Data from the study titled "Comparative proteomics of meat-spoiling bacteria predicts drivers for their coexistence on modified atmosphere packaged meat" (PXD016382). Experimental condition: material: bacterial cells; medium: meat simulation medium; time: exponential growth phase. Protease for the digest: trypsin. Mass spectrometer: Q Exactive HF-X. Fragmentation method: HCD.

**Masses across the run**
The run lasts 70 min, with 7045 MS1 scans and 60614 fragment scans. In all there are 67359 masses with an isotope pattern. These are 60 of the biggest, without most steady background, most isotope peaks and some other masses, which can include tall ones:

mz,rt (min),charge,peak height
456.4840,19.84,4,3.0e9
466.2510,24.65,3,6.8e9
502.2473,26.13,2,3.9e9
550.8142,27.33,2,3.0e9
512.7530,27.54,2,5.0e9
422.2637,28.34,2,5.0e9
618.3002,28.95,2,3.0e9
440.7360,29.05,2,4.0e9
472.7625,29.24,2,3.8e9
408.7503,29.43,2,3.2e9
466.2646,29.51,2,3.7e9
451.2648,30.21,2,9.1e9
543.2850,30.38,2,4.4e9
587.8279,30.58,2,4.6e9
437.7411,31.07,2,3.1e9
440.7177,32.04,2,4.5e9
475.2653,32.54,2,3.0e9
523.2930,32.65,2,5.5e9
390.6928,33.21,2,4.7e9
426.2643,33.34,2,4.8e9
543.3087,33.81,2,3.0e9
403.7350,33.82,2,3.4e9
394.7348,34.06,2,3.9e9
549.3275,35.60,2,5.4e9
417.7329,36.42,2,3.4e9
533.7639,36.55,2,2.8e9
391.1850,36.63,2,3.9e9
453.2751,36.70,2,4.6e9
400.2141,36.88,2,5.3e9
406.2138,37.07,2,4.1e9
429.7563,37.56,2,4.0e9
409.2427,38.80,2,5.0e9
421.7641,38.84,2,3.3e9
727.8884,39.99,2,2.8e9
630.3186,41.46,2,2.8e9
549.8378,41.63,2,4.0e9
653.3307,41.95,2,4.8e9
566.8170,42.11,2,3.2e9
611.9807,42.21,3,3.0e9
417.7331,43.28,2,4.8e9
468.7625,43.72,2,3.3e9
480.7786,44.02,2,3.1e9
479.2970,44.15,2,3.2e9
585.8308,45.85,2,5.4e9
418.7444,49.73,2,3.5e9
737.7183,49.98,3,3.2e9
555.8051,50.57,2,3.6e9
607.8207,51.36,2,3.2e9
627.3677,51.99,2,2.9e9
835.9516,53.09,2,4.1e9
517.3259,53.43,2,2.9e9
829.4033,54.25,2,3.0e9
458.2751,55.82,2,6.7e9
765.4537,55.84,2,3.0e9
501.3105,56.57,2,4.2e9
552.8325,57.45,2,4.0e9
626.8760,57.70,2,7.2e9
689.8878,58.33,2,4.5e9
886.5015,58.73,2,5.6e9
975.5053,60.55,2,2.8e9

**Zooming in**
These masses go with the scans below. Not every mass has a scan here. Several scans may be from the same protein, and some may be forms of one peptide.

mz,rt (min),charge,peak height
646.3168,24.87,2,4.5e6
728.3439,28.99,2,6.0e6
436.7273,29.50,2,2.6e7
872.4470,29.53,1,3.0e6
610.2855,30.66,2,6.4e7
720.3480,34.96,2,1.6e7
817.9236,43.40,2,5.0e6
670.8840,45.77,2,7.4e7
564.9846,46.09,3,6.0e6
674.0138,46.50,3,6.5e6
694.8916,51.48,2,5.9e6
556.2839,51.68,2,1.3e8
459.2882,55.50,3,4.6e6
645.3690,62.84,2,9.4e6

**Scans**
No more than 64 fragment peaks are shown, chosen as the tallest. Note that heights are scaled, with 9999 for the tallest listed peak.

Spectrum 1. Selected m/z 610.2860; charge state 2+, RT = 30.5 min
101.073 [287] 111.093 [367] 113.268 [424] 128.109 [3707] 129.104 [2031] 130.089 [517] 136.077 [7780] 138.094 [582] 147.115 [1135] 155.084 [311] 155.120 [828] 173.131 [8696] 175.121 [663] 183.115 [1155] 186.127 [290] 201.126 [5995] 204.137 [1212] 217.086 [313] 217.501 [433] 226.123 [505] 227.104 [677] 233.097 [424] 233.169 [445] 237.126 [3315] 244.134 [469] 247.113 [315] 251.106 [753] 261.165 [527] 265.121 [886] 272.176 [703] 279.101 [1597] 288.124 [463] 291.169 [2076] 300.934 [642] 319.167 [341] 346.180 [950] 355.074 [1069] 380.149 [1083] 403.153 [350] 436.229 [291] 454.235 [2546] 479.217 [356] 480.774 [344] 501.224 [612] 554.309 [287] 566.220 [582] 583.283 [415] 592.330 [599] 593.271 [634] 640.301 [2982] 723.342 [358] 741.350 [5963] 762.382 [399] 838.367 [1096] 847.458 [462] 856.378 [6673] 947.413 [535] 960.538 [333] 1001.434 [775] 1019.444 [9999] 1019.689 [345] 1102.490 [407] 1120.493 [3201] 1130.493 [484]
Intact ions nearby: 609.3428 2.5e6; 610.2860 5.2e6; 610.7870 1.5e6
Peak annotations:
mz,ion
147.12,y_1+ +K
204.14,y_2+ +G
291.17,y_3+ +S
454.24,y_4+ +Y
583.28,y_5+ +E
640.30,y_6+ +G
741.35,y_7+ +T
856.38,y_8+ +D
1019.44,y_9+ +Y
1120.49,y_10+ +T
201.13,b_2+ +VT
479.22,b_4+ +YD
129.10,y_1-H2O+
130.09,y_1-NH3+
186.13,y_2-H2O+
723.34,y_7-H2O+
838.37,y_8-H2O+
1001.43,y_9-H2O+
501.22,y_9-H2O++
1102.49,y_10-H2O+
183.12,b_2-H2O+
346.18,b_3-H2O+
173.13,a_2+
217.09,internal DT
233.10,internal YS-H2O
237.13,internal TY-CO
247.11,internal TY-H2O
251.11,internal YS
265.12,internal TY
279.10,internal YD
288.12,internal TGE
380.15,internal TYD
403.15,internal DTGE
136.08,imm Y
Putative IDs:
  VTYDTGEYSGK	confident
From: Diacylglycerol kinase family lipid kinase (C122C_1359, A0A9Q3XTM0)

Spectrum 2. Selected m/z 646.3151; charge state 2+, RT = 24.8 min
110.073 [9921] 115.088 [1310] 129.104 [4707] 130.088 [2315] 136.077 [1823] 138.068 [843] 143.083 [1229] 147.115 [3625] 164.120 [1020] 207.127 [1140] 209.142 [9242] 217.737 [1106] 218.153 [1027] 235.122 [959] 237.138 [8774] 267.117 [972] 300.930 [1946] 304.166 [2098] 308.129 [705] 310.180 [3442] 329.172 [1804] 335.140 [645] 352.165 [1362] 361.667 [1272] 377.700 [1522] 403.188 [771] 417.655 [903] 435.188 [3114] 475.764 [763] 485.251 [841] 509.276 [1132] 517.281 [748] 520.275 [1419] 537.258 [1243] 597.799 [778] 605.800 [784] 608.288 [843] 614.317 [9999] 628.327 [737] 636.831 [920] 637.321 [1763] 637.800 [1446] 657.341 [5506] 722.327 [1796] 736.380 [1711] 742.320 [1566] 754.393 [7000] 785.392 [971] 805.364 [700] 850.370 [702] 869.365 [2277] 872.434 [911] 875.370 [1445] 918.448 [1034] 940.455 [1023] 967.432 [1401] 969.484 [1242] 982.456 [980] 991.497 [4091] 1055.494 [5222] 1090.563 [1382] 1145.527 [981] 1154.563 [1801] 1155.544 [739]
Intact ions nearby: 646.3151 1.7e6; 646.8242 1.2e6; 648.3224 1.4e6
Peak annotations:
mz,ion
147.12,y_1+ +K
310.18,y_2+ +Y
940.46,y_7+
1055.49,y_8+ +D
1154.56,y_9+ +V
237.14,b_2+ +HV
352.17,b_3+ +D
722.33,b_6+ +NQQ
361.67,b_6++
869.37,b_7+ +M[Oxidation]
435.19,b_7++
982.46,b_8+ +I
1145.53,b_9+ +Y
129.10,y_1-H2O+
130.09,y_1-NH3+
991.50,y_8-CH4SO+
1090.56,y_9-CH4SO+
805.36,b_7-CH4SO+
918.45,b_8-CH4SO+
209.14,a_2+
614.32,precursor-CH4SO++
637.80,precursor-NH3++
110.07,imm H
136.08,imm Y
Putative IDs:
  HVDNQQM[Oxidation]IYK	confident
From: Diacylglycerol kinase family lipid kinase (C122C_1359, A0A9Q3XTM0)

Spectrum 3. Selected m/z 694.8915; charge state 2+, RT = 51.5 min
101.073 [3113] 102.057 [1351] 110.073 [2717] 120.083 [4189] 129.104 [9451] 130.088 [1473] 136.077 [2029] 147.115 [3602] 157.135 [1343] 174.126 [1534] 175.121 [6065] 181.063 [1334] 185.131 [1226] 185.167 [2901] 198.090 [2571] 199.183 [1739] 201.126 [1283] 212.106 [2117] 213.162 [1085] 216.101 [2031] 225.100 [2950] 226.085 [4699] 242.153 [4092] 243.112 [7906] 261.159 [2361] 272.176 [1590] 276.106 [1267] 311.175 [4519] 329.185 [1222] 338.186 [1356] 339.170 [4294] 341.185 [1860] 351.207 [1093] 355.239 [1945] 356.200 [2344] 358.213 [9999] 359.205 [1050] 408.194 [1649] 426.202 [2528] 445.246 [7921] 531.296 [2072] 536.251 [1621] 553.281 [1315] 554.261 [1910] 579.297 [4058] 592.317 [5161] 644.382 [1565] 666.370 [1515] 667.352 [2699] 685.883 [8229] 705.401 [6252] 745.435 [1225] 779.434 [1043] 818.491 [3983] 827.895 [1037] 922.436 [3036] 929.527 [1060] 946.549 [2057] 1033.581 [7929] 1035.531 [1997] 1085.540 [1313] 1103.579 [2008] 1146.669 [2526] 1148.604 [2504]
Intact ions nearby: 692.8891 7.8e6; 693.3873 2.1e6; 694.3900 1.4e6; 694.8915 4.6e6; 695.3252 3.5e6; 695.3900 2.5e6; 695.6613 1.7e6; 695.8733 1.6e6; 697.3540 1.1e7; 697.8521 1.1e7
Peak annotations:
mz,ion
147.12,y_1+ +K
261.16,y_2+ +N
358.21,y_3+ +P
445.25,y_4+ +S
592.32,y_5+ +F
705.40,y_6+ +I
818.49,y_7+ +I
946.55,y_8+ +Q
1033.58,y_9+ +S
1146.67,y_10+ +I
243.11,b_2+ +QN
356.20,b_3+ +I
129.10,y_1-H2O+
130.09,y_1-NH3+
341.19,y_3-NH3+
929.53,y_8-NH3+
225.10,b_2-H2O+
226.09,b_2-NH3+
338.19,b_3-H2O+
339.17,b_3-NH3+
426.20,b_4-NH3+
553.28,b_5-H2O+
554.26,b_5-NH3+
666.37,b_6-H2O+
667.35,b_6-NH3+
101.07,a_1+
685.88,precursor-H2O++
198.09,internal SQ-H2O
201.13,internal IS
212.11,internal PN
216.10,internal SQ
311.18,internal ISQ-H2O
329.19,internal ISQ
120.08,imm F
Putative IDs:
  QNISQIIFSPNK	confident
From: Cell division protein DivIB (divIB, A0ABM9UZ44)
Apparently also in the isolation window: IQLISTEGEFPR (2+, m/z 695.38): y_1+ 175.12, b_2+ 242.15, y_2+ 272.18, b_3+ 355.24, y_8+ 922.44, y_9+ 1035.53, y_10+ 1148.60

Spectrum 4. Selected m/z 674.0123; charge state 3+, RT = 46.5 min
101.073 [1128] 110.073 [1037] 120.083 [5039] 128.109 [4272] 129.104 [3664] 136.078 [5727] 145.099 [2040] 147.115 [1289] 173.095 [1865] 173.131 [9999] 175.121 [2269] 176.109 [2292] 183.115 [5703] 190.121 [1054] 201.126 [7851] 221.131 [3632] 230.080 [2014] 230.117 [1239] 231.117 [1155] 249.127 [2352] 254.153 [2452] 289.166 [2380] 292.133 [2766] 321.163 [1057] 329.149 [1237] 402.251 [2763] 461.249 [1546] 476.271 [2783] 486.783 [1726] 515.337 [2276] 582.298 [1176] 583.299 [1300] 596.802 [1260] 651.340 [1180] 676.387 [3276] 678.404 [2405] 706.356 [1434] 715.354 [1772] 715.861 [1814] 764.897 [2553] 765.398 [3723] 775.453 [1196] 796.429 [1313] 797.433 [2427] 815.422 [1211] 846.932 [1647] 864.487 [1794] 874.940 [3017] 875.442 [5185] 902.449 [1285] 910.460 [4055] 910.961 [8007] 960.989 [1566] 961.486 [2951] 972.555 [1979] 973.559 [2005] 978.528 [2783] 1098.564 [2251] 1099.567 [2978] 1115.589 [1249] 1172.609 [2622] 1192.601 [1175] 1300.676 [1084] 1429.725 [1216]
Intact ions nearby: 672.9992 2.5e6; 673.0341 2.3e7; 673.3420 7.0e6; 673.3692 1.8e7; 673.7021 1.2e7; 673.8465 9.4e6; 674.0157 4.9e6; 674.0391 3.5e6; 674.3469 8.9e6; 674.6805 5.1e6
Peak annotations:
mz,ion
175.12,y_1+ +R
289.17,y_2+ +N
402.25,y_3+ +I
515.34,y_4+ +I
678.40,y_5+ +Y
864.49,y_6+ +W
978.53,y_7+ +N
1115.59,y_8+ +H
1172.61,y_9+ +G
1300.68,y_10+ +Q
1429.73,y_11+ +E
764.90,y_12++ +V
874.94,y_14++ +GY
910.46,y_15++ +A
960.99,y_16++ +T
201.13,b_2+ +VT
1098.56,y_8-NH3+
706.36,y_11-H2O++
183.12,b_2-H2O+
254.15,b_3-H2O+
173.13,a_2+
145.10,internal TA-CO
173.10,internal TA
230.12,internal TAG
292.13,internal AGY
101.07,imm Q
110.07,imm H
136.08,imm Y
765.40,y_12++ 13C
875.44,y_14++ 13C
910.96,y_15++ 13C
961.49,y_16++ 13C
1099.57,y_8-NH3+ 13C
Putative IDs:
  VTAGYVEQGHNWYIINR	confident
From: Cell division protein DivIB (divIB, A0ABM9UZ44)

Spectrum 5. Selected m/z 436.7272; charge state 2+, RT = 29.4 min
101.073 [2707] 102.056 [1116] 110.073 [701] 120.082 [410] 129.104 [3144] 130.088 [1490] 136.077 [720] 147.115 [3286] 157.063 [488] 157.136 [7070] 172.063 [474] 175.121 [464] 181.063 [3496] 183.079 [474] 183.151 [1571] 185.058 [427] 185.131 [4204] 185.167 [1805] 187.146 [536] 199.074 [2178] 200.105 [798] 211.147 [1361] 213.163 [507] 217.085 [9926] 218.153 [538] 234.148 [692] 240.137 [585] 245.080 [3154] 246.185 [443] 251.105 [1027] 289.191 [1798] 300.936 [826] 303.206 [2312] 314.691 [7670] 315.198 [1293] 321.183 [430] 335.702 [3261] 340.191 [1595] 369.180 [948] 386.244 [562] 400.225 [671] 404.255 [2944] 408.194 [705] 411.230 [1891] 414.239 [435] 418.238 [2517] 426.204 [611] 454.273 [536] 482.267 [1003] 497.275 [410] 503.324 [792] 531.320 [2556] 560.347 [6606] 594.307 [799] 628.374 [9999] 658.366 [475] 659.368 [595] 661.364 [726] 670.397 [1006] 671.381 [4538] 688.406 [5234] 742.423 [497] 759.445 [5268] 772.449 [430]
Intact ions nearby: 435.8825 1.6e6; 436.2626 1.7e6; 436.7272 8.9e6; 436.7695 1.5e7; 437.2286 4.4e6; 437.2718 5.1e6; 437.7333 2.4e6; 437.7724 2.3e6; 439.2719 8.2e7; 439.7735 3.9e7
Peak annotations:
mz,ion
147.12,y_1+ +K
218.15,y_2+ +A
289.19,y_3+ +A
418.24,y_4+ +E
531.32,y_5+ +L
628.37,y_6+ +P
314.69,y_6++
245.08,b_2+ +DE
129.10,y_1-H2O+
130.09,y_1-NH3+
400.23,y_4-H2O+
217.09,a_2+
340.19,internal EPL
411.23,internal PLEA
482.27,internal PLEAA
102.06,imm E
Putative IDs:
  DEPLEAAK	confident
From: Diacylglycerol kinase family lipid kinase (C122C_1359, A0A9Q3XTM0)

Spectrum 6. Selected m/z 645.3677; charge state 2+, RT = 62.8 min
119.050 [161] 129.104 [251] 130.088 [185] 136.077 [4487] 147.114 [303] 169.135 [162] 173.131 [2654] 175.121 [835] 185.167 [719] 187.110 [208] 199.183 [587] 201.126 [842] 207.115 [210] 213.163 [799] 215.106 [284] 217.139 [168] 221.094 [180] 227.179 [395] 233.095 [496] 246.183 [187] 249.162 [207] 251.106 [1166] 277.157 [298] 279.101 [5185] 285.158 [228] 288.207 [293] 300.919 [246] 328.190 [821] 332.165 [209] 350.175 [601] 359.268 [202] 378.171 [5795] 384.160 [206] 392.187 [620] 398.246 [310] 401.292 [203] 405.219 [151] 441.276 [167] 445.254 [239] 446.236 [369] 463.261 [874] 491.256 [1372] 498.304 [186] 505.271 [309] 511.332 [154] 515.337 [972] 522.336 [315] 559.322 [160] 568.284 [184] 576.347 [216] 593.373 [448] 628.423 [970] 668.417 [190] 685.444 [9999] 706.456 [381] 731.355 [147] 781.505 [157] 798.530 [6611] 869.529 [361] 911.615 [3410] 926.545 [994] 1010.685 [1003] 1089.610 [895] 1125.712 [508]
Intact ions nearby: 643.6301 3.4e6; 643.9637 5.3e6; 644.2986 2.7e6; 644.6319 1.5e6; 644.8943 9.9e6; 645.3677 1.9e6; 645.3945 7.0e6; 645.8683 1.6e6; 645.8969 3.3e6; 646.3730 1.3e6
Peak annotations:
mz,ion
147.11,y_1+ +K
246.18,y_2+ +V
359.27,y_3+ +L
522.34,y_4+ +Y
593.37,y_5+ +A
706.46,y_6+ +L
869.53,y_7+ +Y
926.55,y_8+ +G
1089.61,y_9+ +Y
201.13,b_2+ +SL
129.10,y_1-H2O+
130.09,y_1-NH3+
576.35,y_5-NH3+
173.13,a_2+
136.08,imm Y
Putative IDs:
  SLYGYLAYLVK	confident
From: Diacylglycerol kinase family lipid kinase (C122C_1359, A0A9Q3XTM0)
Apparently also in the isolation window: YDVLIGINLLR (2+, m/z 644.89): y_1+ 175.12, b_2+ 279.10, y_2+ 288.21, b_3+ 378.17, y_3+ 401.29, b_4+ 491.26, y_4+ 515.34, y_5+ 628.42, y_6+ 685.44, y_7+ 798.53, y_8+ 911.62, y_9+ 1010.69, y_10+ 1125.71

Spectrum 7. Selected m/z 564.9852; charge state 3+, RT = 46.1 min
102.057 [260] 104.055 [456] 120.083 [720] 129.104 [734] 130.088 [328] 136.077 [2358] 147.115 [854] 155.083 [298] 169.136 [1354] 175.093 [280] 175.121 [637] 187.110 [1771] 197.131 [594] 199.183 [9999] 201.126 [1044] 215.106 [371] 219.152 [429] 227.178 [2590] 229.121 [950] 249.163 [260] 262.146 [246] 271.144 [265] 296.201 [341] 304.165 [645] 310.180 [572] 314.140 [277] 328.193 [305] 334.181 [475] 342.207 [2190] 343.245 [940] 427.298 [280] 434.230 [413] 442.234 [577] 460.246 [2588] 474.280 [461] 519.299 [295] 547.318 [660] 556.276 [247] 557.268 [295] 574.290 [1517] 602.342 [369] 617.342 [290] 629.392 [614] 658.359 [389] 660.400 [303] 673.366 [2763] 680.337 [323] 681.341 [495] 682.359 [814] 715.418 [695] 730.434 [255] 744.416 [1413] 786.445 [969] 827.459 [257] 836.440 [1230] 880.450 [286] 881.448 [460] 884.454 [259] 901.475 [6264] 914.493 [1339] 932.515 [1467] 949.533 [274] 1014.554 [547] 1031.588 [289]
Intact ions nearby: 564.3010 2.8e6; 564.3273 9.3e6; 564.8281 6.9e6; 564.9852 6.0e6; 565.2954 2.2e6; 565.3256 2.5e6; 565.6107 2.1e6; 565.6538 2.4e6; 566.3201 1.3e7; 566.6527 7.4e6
Peak annotations:
mz,ion
147.12,y_1+ +K
474.28,y_4+ +MPV
602.34,y_5+ +Q
744.42,y_7+ +AA
519.30,b_4+
682.36,b_5+ +Y
836.44,b_7+ +PG
949.53,b_8+ +I
129.10,y_1-H2O+
130.09,y_1-NH3+
104.06,imm M
136.08,imm Y
Putative IDs:
  KINYYPGIAAQMPVK	confident
From: Cell division protein DivIB (divIB, A0ABM9UZ44)
Apparently also in the isolation window: LIDIVNPTDK (2+, m/z 564.33): b_2+ 227.18, b_3+ 342.21, y_4+ 460.25, y_5+ 574.29, y_7+ 786.45, y_8+ 901.48, y_9+ 1014.55

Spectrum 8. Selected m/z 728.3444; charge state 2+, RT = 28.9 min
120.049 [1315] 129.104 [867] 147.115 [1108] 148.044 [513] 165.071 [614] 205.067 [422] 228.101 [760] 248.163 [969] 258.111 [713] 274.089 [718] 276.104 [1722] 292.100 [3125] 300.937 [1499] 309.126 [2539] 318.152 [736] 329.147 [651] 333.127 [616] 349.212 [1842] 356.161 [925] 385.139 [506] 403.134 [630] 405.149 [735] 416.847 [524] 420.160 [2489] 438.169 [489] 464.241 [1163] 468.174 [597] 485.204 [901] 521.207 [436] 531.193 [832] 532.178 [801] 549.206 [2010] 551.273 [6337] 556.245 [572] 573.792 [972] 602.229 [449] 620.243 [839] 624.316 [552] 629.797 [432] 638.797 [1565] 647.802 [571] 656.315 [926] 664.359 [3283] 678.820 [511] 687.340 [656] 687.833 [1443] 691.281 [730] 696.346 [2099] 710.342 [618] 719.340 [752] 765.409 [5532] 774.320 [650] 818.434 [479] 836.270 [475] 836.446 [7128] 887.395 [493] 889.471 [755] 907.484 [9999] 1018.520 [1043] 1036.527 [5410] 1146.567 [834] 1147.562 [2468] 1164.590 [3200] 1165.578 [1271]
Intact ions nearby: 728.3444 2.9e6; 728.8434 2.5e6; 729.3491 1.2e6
Peak annotations:
mz,ion
147.12,y_1+ +K
248.16,y_2+ +T
349.21,y_3+ +T
464.24,y_4+ +D
551.27,y_5+ +S
664.36,y_6+ +I
765.41,y_7+ +T
836.45,y_8+ +A
907.48,y_9+ +A
1036.53,y_10+ +E
1164.59,y_11+ +Q
656.32,y_12++ +M[Oxidation]
292.10,b_3+ +SGM[Oxidation]
420.16,b_4+ +Q
549.21,b_5+ +E
620.24,b_6+ +A
691.28,b_7+ +A
129.10,y_1-H2O+
818.43,y_8-H2O+
889.47,y_9-H2O+
1018.52,y_10-H2O+
1147.56,y_11-NH3+
573.79,y_11-H2O++
624.32,y_12-CH4SO++
647.80,y_12-NH3++
228.10,b_3-CH4SO+
274.09,b_3-H2O+
356.16,b_4-CH4SO+
403.13,b_4-NH3+
485.20,b_5-CH4SO+
531.19,b_5-H2O+
532.18,b_5-NH3+
556.25,b_6-CH4SO+
602.23,b_6-H2O+
774.32,b_8-H2O+
521.21,a_5+
696.35,precursor-CH4SO++
719.34,precursor-H2O++
205.07,internal GM[Oxidation]
258.11,internal QE
276.10,internal M[Oxidation]Q
329.15,internal QEA
333.13,internal GM[Oxidation]Q
405.15,internal M[Oxidation]QE
Putative IDs:
  SGM[Oxidation]QEAATISDTTK	confident
From: Diacylglycerol kinase family lipid kinase (C122C_1359, A0A9Q3XTM0)

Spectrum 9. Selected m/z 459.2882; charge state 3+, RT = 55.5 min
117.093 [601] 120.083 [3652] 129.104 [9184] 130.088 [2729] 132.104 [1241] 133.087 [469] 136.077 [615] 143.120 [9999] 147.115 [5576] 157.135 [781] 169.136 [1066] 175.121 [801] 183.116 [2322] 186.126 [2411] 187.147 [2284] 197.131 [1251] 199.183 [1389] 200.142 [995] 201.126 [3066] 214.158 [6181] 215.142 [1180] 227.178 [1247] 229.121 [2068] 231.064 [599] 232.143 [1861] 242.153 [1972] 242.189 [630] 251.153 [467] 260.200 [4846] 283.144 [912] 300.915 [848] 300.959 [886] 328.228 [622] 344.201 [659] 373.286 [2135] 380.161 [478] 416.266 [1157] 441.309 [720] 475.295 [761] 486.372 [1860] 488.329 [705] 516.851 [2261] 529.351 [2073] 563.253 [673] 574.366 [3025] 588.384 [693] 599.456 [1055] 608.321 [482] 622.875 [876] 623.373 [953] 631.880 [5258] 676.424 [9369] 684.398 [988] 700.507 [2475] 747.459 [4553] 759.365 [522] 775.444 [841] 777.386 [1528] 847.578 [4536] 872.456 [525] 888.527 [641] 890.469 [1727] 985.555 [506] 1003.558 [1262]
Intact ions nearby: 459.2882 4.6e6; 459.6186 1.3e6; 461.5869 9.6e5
Peak annotations:
mz,ion
147.12,y_1+ +K
260.20,y_2+ +I
373.29,y_3+ +I
187.15,y_3++
486.37,y_4+ +L
599.46,y_5+ +L
700.51,y_6+ +T
847.58,y_7+ +F
516.85,y_9++ +GK
574.37,y_10++ +D
631.88,y_11++ +D
229.12,b_2+ +LD
777.39,b_7+
890.47,b_8+ +L
1003.56,b_9+ +L
129.10,y_1-H2O+
130.09,y_1-NH3+
242.19,y_2-H2O+
622.88,y_11-H2O++
623.37,y_11-NH3++
872.46,b_8-H2O+
985.56,b_9-H2O+
201.13,a_2+
186.13,internal GK
197.13,internal TL-H2O
199.18,internal LL-CO
215.14,internal TL
227.18,internal LL
231.06,internal DD
328.23,internal TLL
441.31,internal TLLI
475.30,internal FTLL
120.08,imm F
Putative IDs:
  LDDGKFTLLIIK	probable
From: Diacylglycerol kinase family lipid kinase (C122C_1359, A0A9Q3XTM0)

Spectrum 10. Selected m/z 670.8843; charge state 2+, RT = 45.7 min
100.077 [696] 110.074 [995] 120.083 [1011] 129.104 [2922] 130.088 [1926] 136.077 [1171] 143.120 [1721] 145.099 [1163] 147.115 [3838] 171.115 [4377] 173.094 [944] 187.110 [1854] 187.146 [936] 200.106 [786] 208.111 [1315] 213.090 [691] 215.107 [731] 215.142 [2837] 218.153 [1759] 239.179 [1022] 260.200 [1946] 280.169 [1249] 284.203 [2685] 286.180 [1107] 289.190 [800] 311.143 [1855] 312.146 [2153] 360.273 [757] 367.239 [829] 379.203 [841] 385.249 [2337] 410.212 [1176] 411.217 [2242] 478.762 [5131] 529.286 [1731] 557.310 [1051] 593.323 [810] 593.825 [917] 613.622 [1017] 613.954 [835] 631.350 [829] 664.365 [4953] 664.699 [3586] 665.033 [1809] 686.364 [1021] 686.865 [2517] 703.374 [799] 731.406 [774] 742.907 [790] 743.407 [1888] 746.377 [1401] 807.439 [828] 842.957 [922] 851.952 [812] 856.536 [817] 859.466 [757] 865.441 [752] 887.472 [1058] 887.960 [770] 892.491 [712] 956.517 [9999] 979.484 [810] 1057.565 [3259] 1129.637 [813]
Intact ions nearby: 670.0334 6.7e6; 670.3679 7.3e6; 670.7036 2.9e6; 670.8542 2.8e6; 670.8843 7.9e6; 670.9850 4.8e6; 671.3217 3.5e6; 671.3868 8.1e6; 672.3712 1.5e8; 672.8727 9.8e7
Peak annotations:
mz,ion
147.12,y_1+ +K
260.20,y_2+ +L
631.35,y_5+ +QDQ
746.38,y_6+ +D
859.47,y_7+ +L
956.52,y_8+ +P
478.76,y_8++
1057.57,y_9+ +T
529.29,y_9++
171.12,b_2+ +VA
284.20,b_3+ +I
385.25,b_4+ +T
129.10,y_1-H2O+
130.09,y_1-NH3+
367.24,b_4-H2O+
143.12,a_2+
286.18,internal AIT
Putative IDs:
  VAITPLDQDQLK	confident
From: Diacylglycerol kinase family lipid kinase (C122C_1359, A0A9Q3XTM0)

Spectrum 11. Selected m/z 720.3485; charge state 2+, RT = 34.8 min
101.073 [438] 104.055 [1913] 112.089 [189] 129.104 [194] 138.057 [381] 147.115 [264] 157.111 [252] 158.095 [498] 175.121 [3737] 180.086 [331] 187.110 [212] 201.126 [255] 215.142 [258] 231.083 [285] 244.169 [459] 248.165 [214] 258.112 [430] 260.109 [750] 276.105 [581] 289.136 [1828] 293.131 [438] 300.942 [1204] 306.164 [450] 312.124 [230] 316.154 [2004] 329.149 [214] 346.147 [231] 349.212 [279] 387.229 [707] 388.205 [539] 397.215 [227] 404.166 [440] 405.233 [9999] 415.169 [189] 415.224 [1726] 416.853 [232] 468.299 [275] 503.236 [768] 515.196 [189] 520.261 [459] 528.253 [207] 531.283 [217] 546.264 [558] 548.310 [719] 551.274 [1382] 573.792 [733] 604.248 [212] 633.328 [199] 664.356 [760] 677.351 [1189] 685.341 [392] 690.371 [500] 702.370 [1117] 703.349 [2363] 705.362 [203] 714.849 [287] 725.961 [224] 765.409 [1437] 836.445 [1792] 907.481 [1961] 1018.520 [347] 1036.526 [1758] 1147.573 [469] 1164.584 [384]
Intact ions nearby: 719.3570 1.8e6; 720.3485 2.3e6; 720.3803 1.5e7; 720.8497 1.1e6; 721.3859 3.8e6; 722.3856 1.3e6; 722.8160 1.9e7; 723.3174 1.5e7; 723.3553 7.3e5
Against scan 8, the neutral mass is about 15.99 Da lighter. Shared peaks include that scan's y_3+, y_5+, y_6+, y_7+, y_8+, y_9+, y_10+ and y_11+. Shifted by that mass: that scan's b_3+ to 276.11, b_4+ to 404.17, b_6+ to 604.25.
Peak annotations:
mz,ion
147.12,y_1+ +K
248.17,y_2+ +T
349.21,y_3+ +T
551.27,y_5+ +SD
664.36,y_6+ +I
765.41,y_7+ +T
836.45,y_8+ +A
907.48,y_9+ +A
1036.53,y_10+ +E
1164.58,y_11+ +Q
276.11,b_3+ +SGM
404.17,b_4+ +Q
604.25,b_6+ +EA
129.10,y_1-H2O+
1018.52,y_10-H2O+
1147.57,y_11-NH3+
573.79,y_11-H2O++
515.20,b_5-H2O+
316.15,internal ISD
329.15,internal QEA
101.07,imm Q
104.06,imm M
Putative IDs:
  SGMQEAATISDTTK	confident
From: Diacylglycerol kinase family lipid kinase (C122C_1359, A0A9Q3XTM0)

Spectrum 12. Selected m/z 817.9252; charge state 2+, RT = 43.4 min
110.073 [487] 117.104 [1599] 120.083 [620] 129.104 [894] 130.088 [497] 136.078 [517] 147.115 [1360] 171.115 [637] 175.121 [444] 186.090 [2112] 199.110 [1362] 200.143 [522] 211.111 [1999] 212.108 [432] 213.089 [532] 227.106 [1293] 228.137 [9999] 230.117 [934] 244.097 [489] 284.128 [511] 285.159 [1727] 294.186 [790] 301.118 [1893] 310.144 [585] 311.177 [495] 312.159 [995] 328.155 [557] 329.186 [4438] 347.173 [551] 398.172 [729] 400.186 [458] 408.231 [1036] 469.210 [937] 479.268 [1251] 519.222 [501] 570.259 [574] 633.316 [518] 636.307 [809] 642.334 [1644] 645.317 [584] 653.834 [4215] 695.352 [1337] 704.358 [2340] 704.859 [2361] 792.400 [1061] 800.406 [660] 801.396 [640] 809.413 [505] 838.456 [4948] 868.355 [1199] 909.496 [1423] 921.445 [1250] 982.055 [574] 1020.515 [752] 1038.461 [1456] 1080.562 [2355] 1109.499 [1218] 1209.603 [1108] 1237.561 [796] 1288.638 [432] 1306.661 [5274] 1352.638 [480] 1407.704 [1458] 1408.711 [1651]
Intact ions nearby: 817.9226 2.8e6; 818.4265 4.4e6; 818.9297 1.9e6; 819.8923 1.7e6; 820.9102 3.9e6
Peak annotations:
mz,ion
147.12,y_1+ +K
294.19,y_2+ +F
408.23,y_3+ +N
479.27,y_4+ +A
642.33,y_5+ +Y
838.46,y_7+ +PV
909.50,y_8+ +A
1080.56,y_10+ +GN
1209.60,y_11+ +E
1306.66,y_12+ +P
653.83,y_12++
1407.70,y_13+ +T
704.36,y_13++
228.14,b_2+ +VQ
329.19,b_3+ +T
129.10,y_1-H2O+
130.09,y_1-NH3+
1288.64,y_12-H2O+
645.32,y_12-NH3++
695.35,y_13-H2O++
211.11,b_2-NH3+
311.18,b_3-H2O+
312.16,b_3-NH3+
200.14,a_2+
809.41,precursor-NH3++
171.12,internal TP-CO
199.11,internal TP
227.11,internal PE
230.12,internal QT
284.13,internal PEG
310.14,internal TPE-H2O
328.16,internal TPE
398.17,internal PEGN
469.21,internal PEGNA
120.08,imm F
136.08,imm Y
704.86,y_13++ 13C
1408.71,y_13+ 13C
Putative IDs:
  VQTPEGNAPVYANFK	confident
From: Cell division protein DivIB (divIB, A0ABM9UZ44)
Apparently also in the isolation window: ANDVQAGLSFDGDGDR (2+, m/z 818.87): y_1+ 175.12, b_2+ 186.09, b_3+ 301.12, y_3+ 347.17, b_4+ 400.19, y_5+ 519.22, y_8+ 868.36, y_10+ 1038.46, y_11+ 1109.50, y_12+ 1237.56

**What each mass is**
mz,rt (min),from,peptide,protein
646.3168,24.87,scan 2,HVDNQQM[Oxidation]IYK,Diacylglycerol kinase family lipid kinase (A0A9Q3XTM0)
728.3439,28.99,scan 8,SGM[Oxidation]QEAATISDTTK,Diacylglycerol kinase family lipid kinase (A0A9Q3XTM0)
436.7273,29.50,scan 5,DEPLEAAK,Diacylglycerol kinase family lipid kinase (A0A9Q3XTM0)
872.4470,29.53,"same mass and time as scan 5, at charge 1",DEPLEAAK,Diacylglycerol kinase family lipid kinase (A0A9Q3XTM0)
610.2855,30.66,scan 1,VTYDTGEYSGK,Diacylglycerol kinase family lipid kinase (A0A9Q3XTM0)
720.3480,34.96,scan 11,SGMQEAATISDTTK,Diacylglycerol kinase family lipid kinase (A0A9Q3XTM0)
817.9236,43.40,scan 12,VQTPEGNAPVYANFK,divIB
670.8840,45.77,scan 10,VAITPLDQDQLK,Diacylglycerol kinase family lipid kinase (A0A9Q3XTM0)
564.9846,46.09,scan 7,KINYYPGIAAQMPVK,divIB
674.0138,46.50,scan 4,VTAGYVEQGHNWYIINR,divIB
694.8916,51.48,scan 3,QNISQIIFSPNK,divIB
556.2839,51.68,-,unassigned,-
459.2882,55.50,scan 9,LDDGKFTLLIIK,Diacylglycerol kinase family lipid kinase (A0A9Q3XTM0)
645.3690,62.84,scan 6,SLYGYLAYLVK,Diacylglycerol kinase family lipid kinase (A0A9Q3XTM0)

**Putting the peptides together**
- Scans 1, 2, 5, 6, 8, 9, 10 and 11: 7 peptides of Diacylglycerol kinase family lipid kinase (C122C_1359, A0A9Q3XTM0). These scans cover residues 106-113, 159-169, 184-194, 218-229, 249-258, 263-274 and 303-316 of its 329 residues.
- Scans 3, 4, 7 and 12: 4 peptides of Cell division protein DivIB (divIB, A0ABM9UZ44). These scans cover residues 110-126, 133-147, 168-179 and 205-219 of its 252 residues.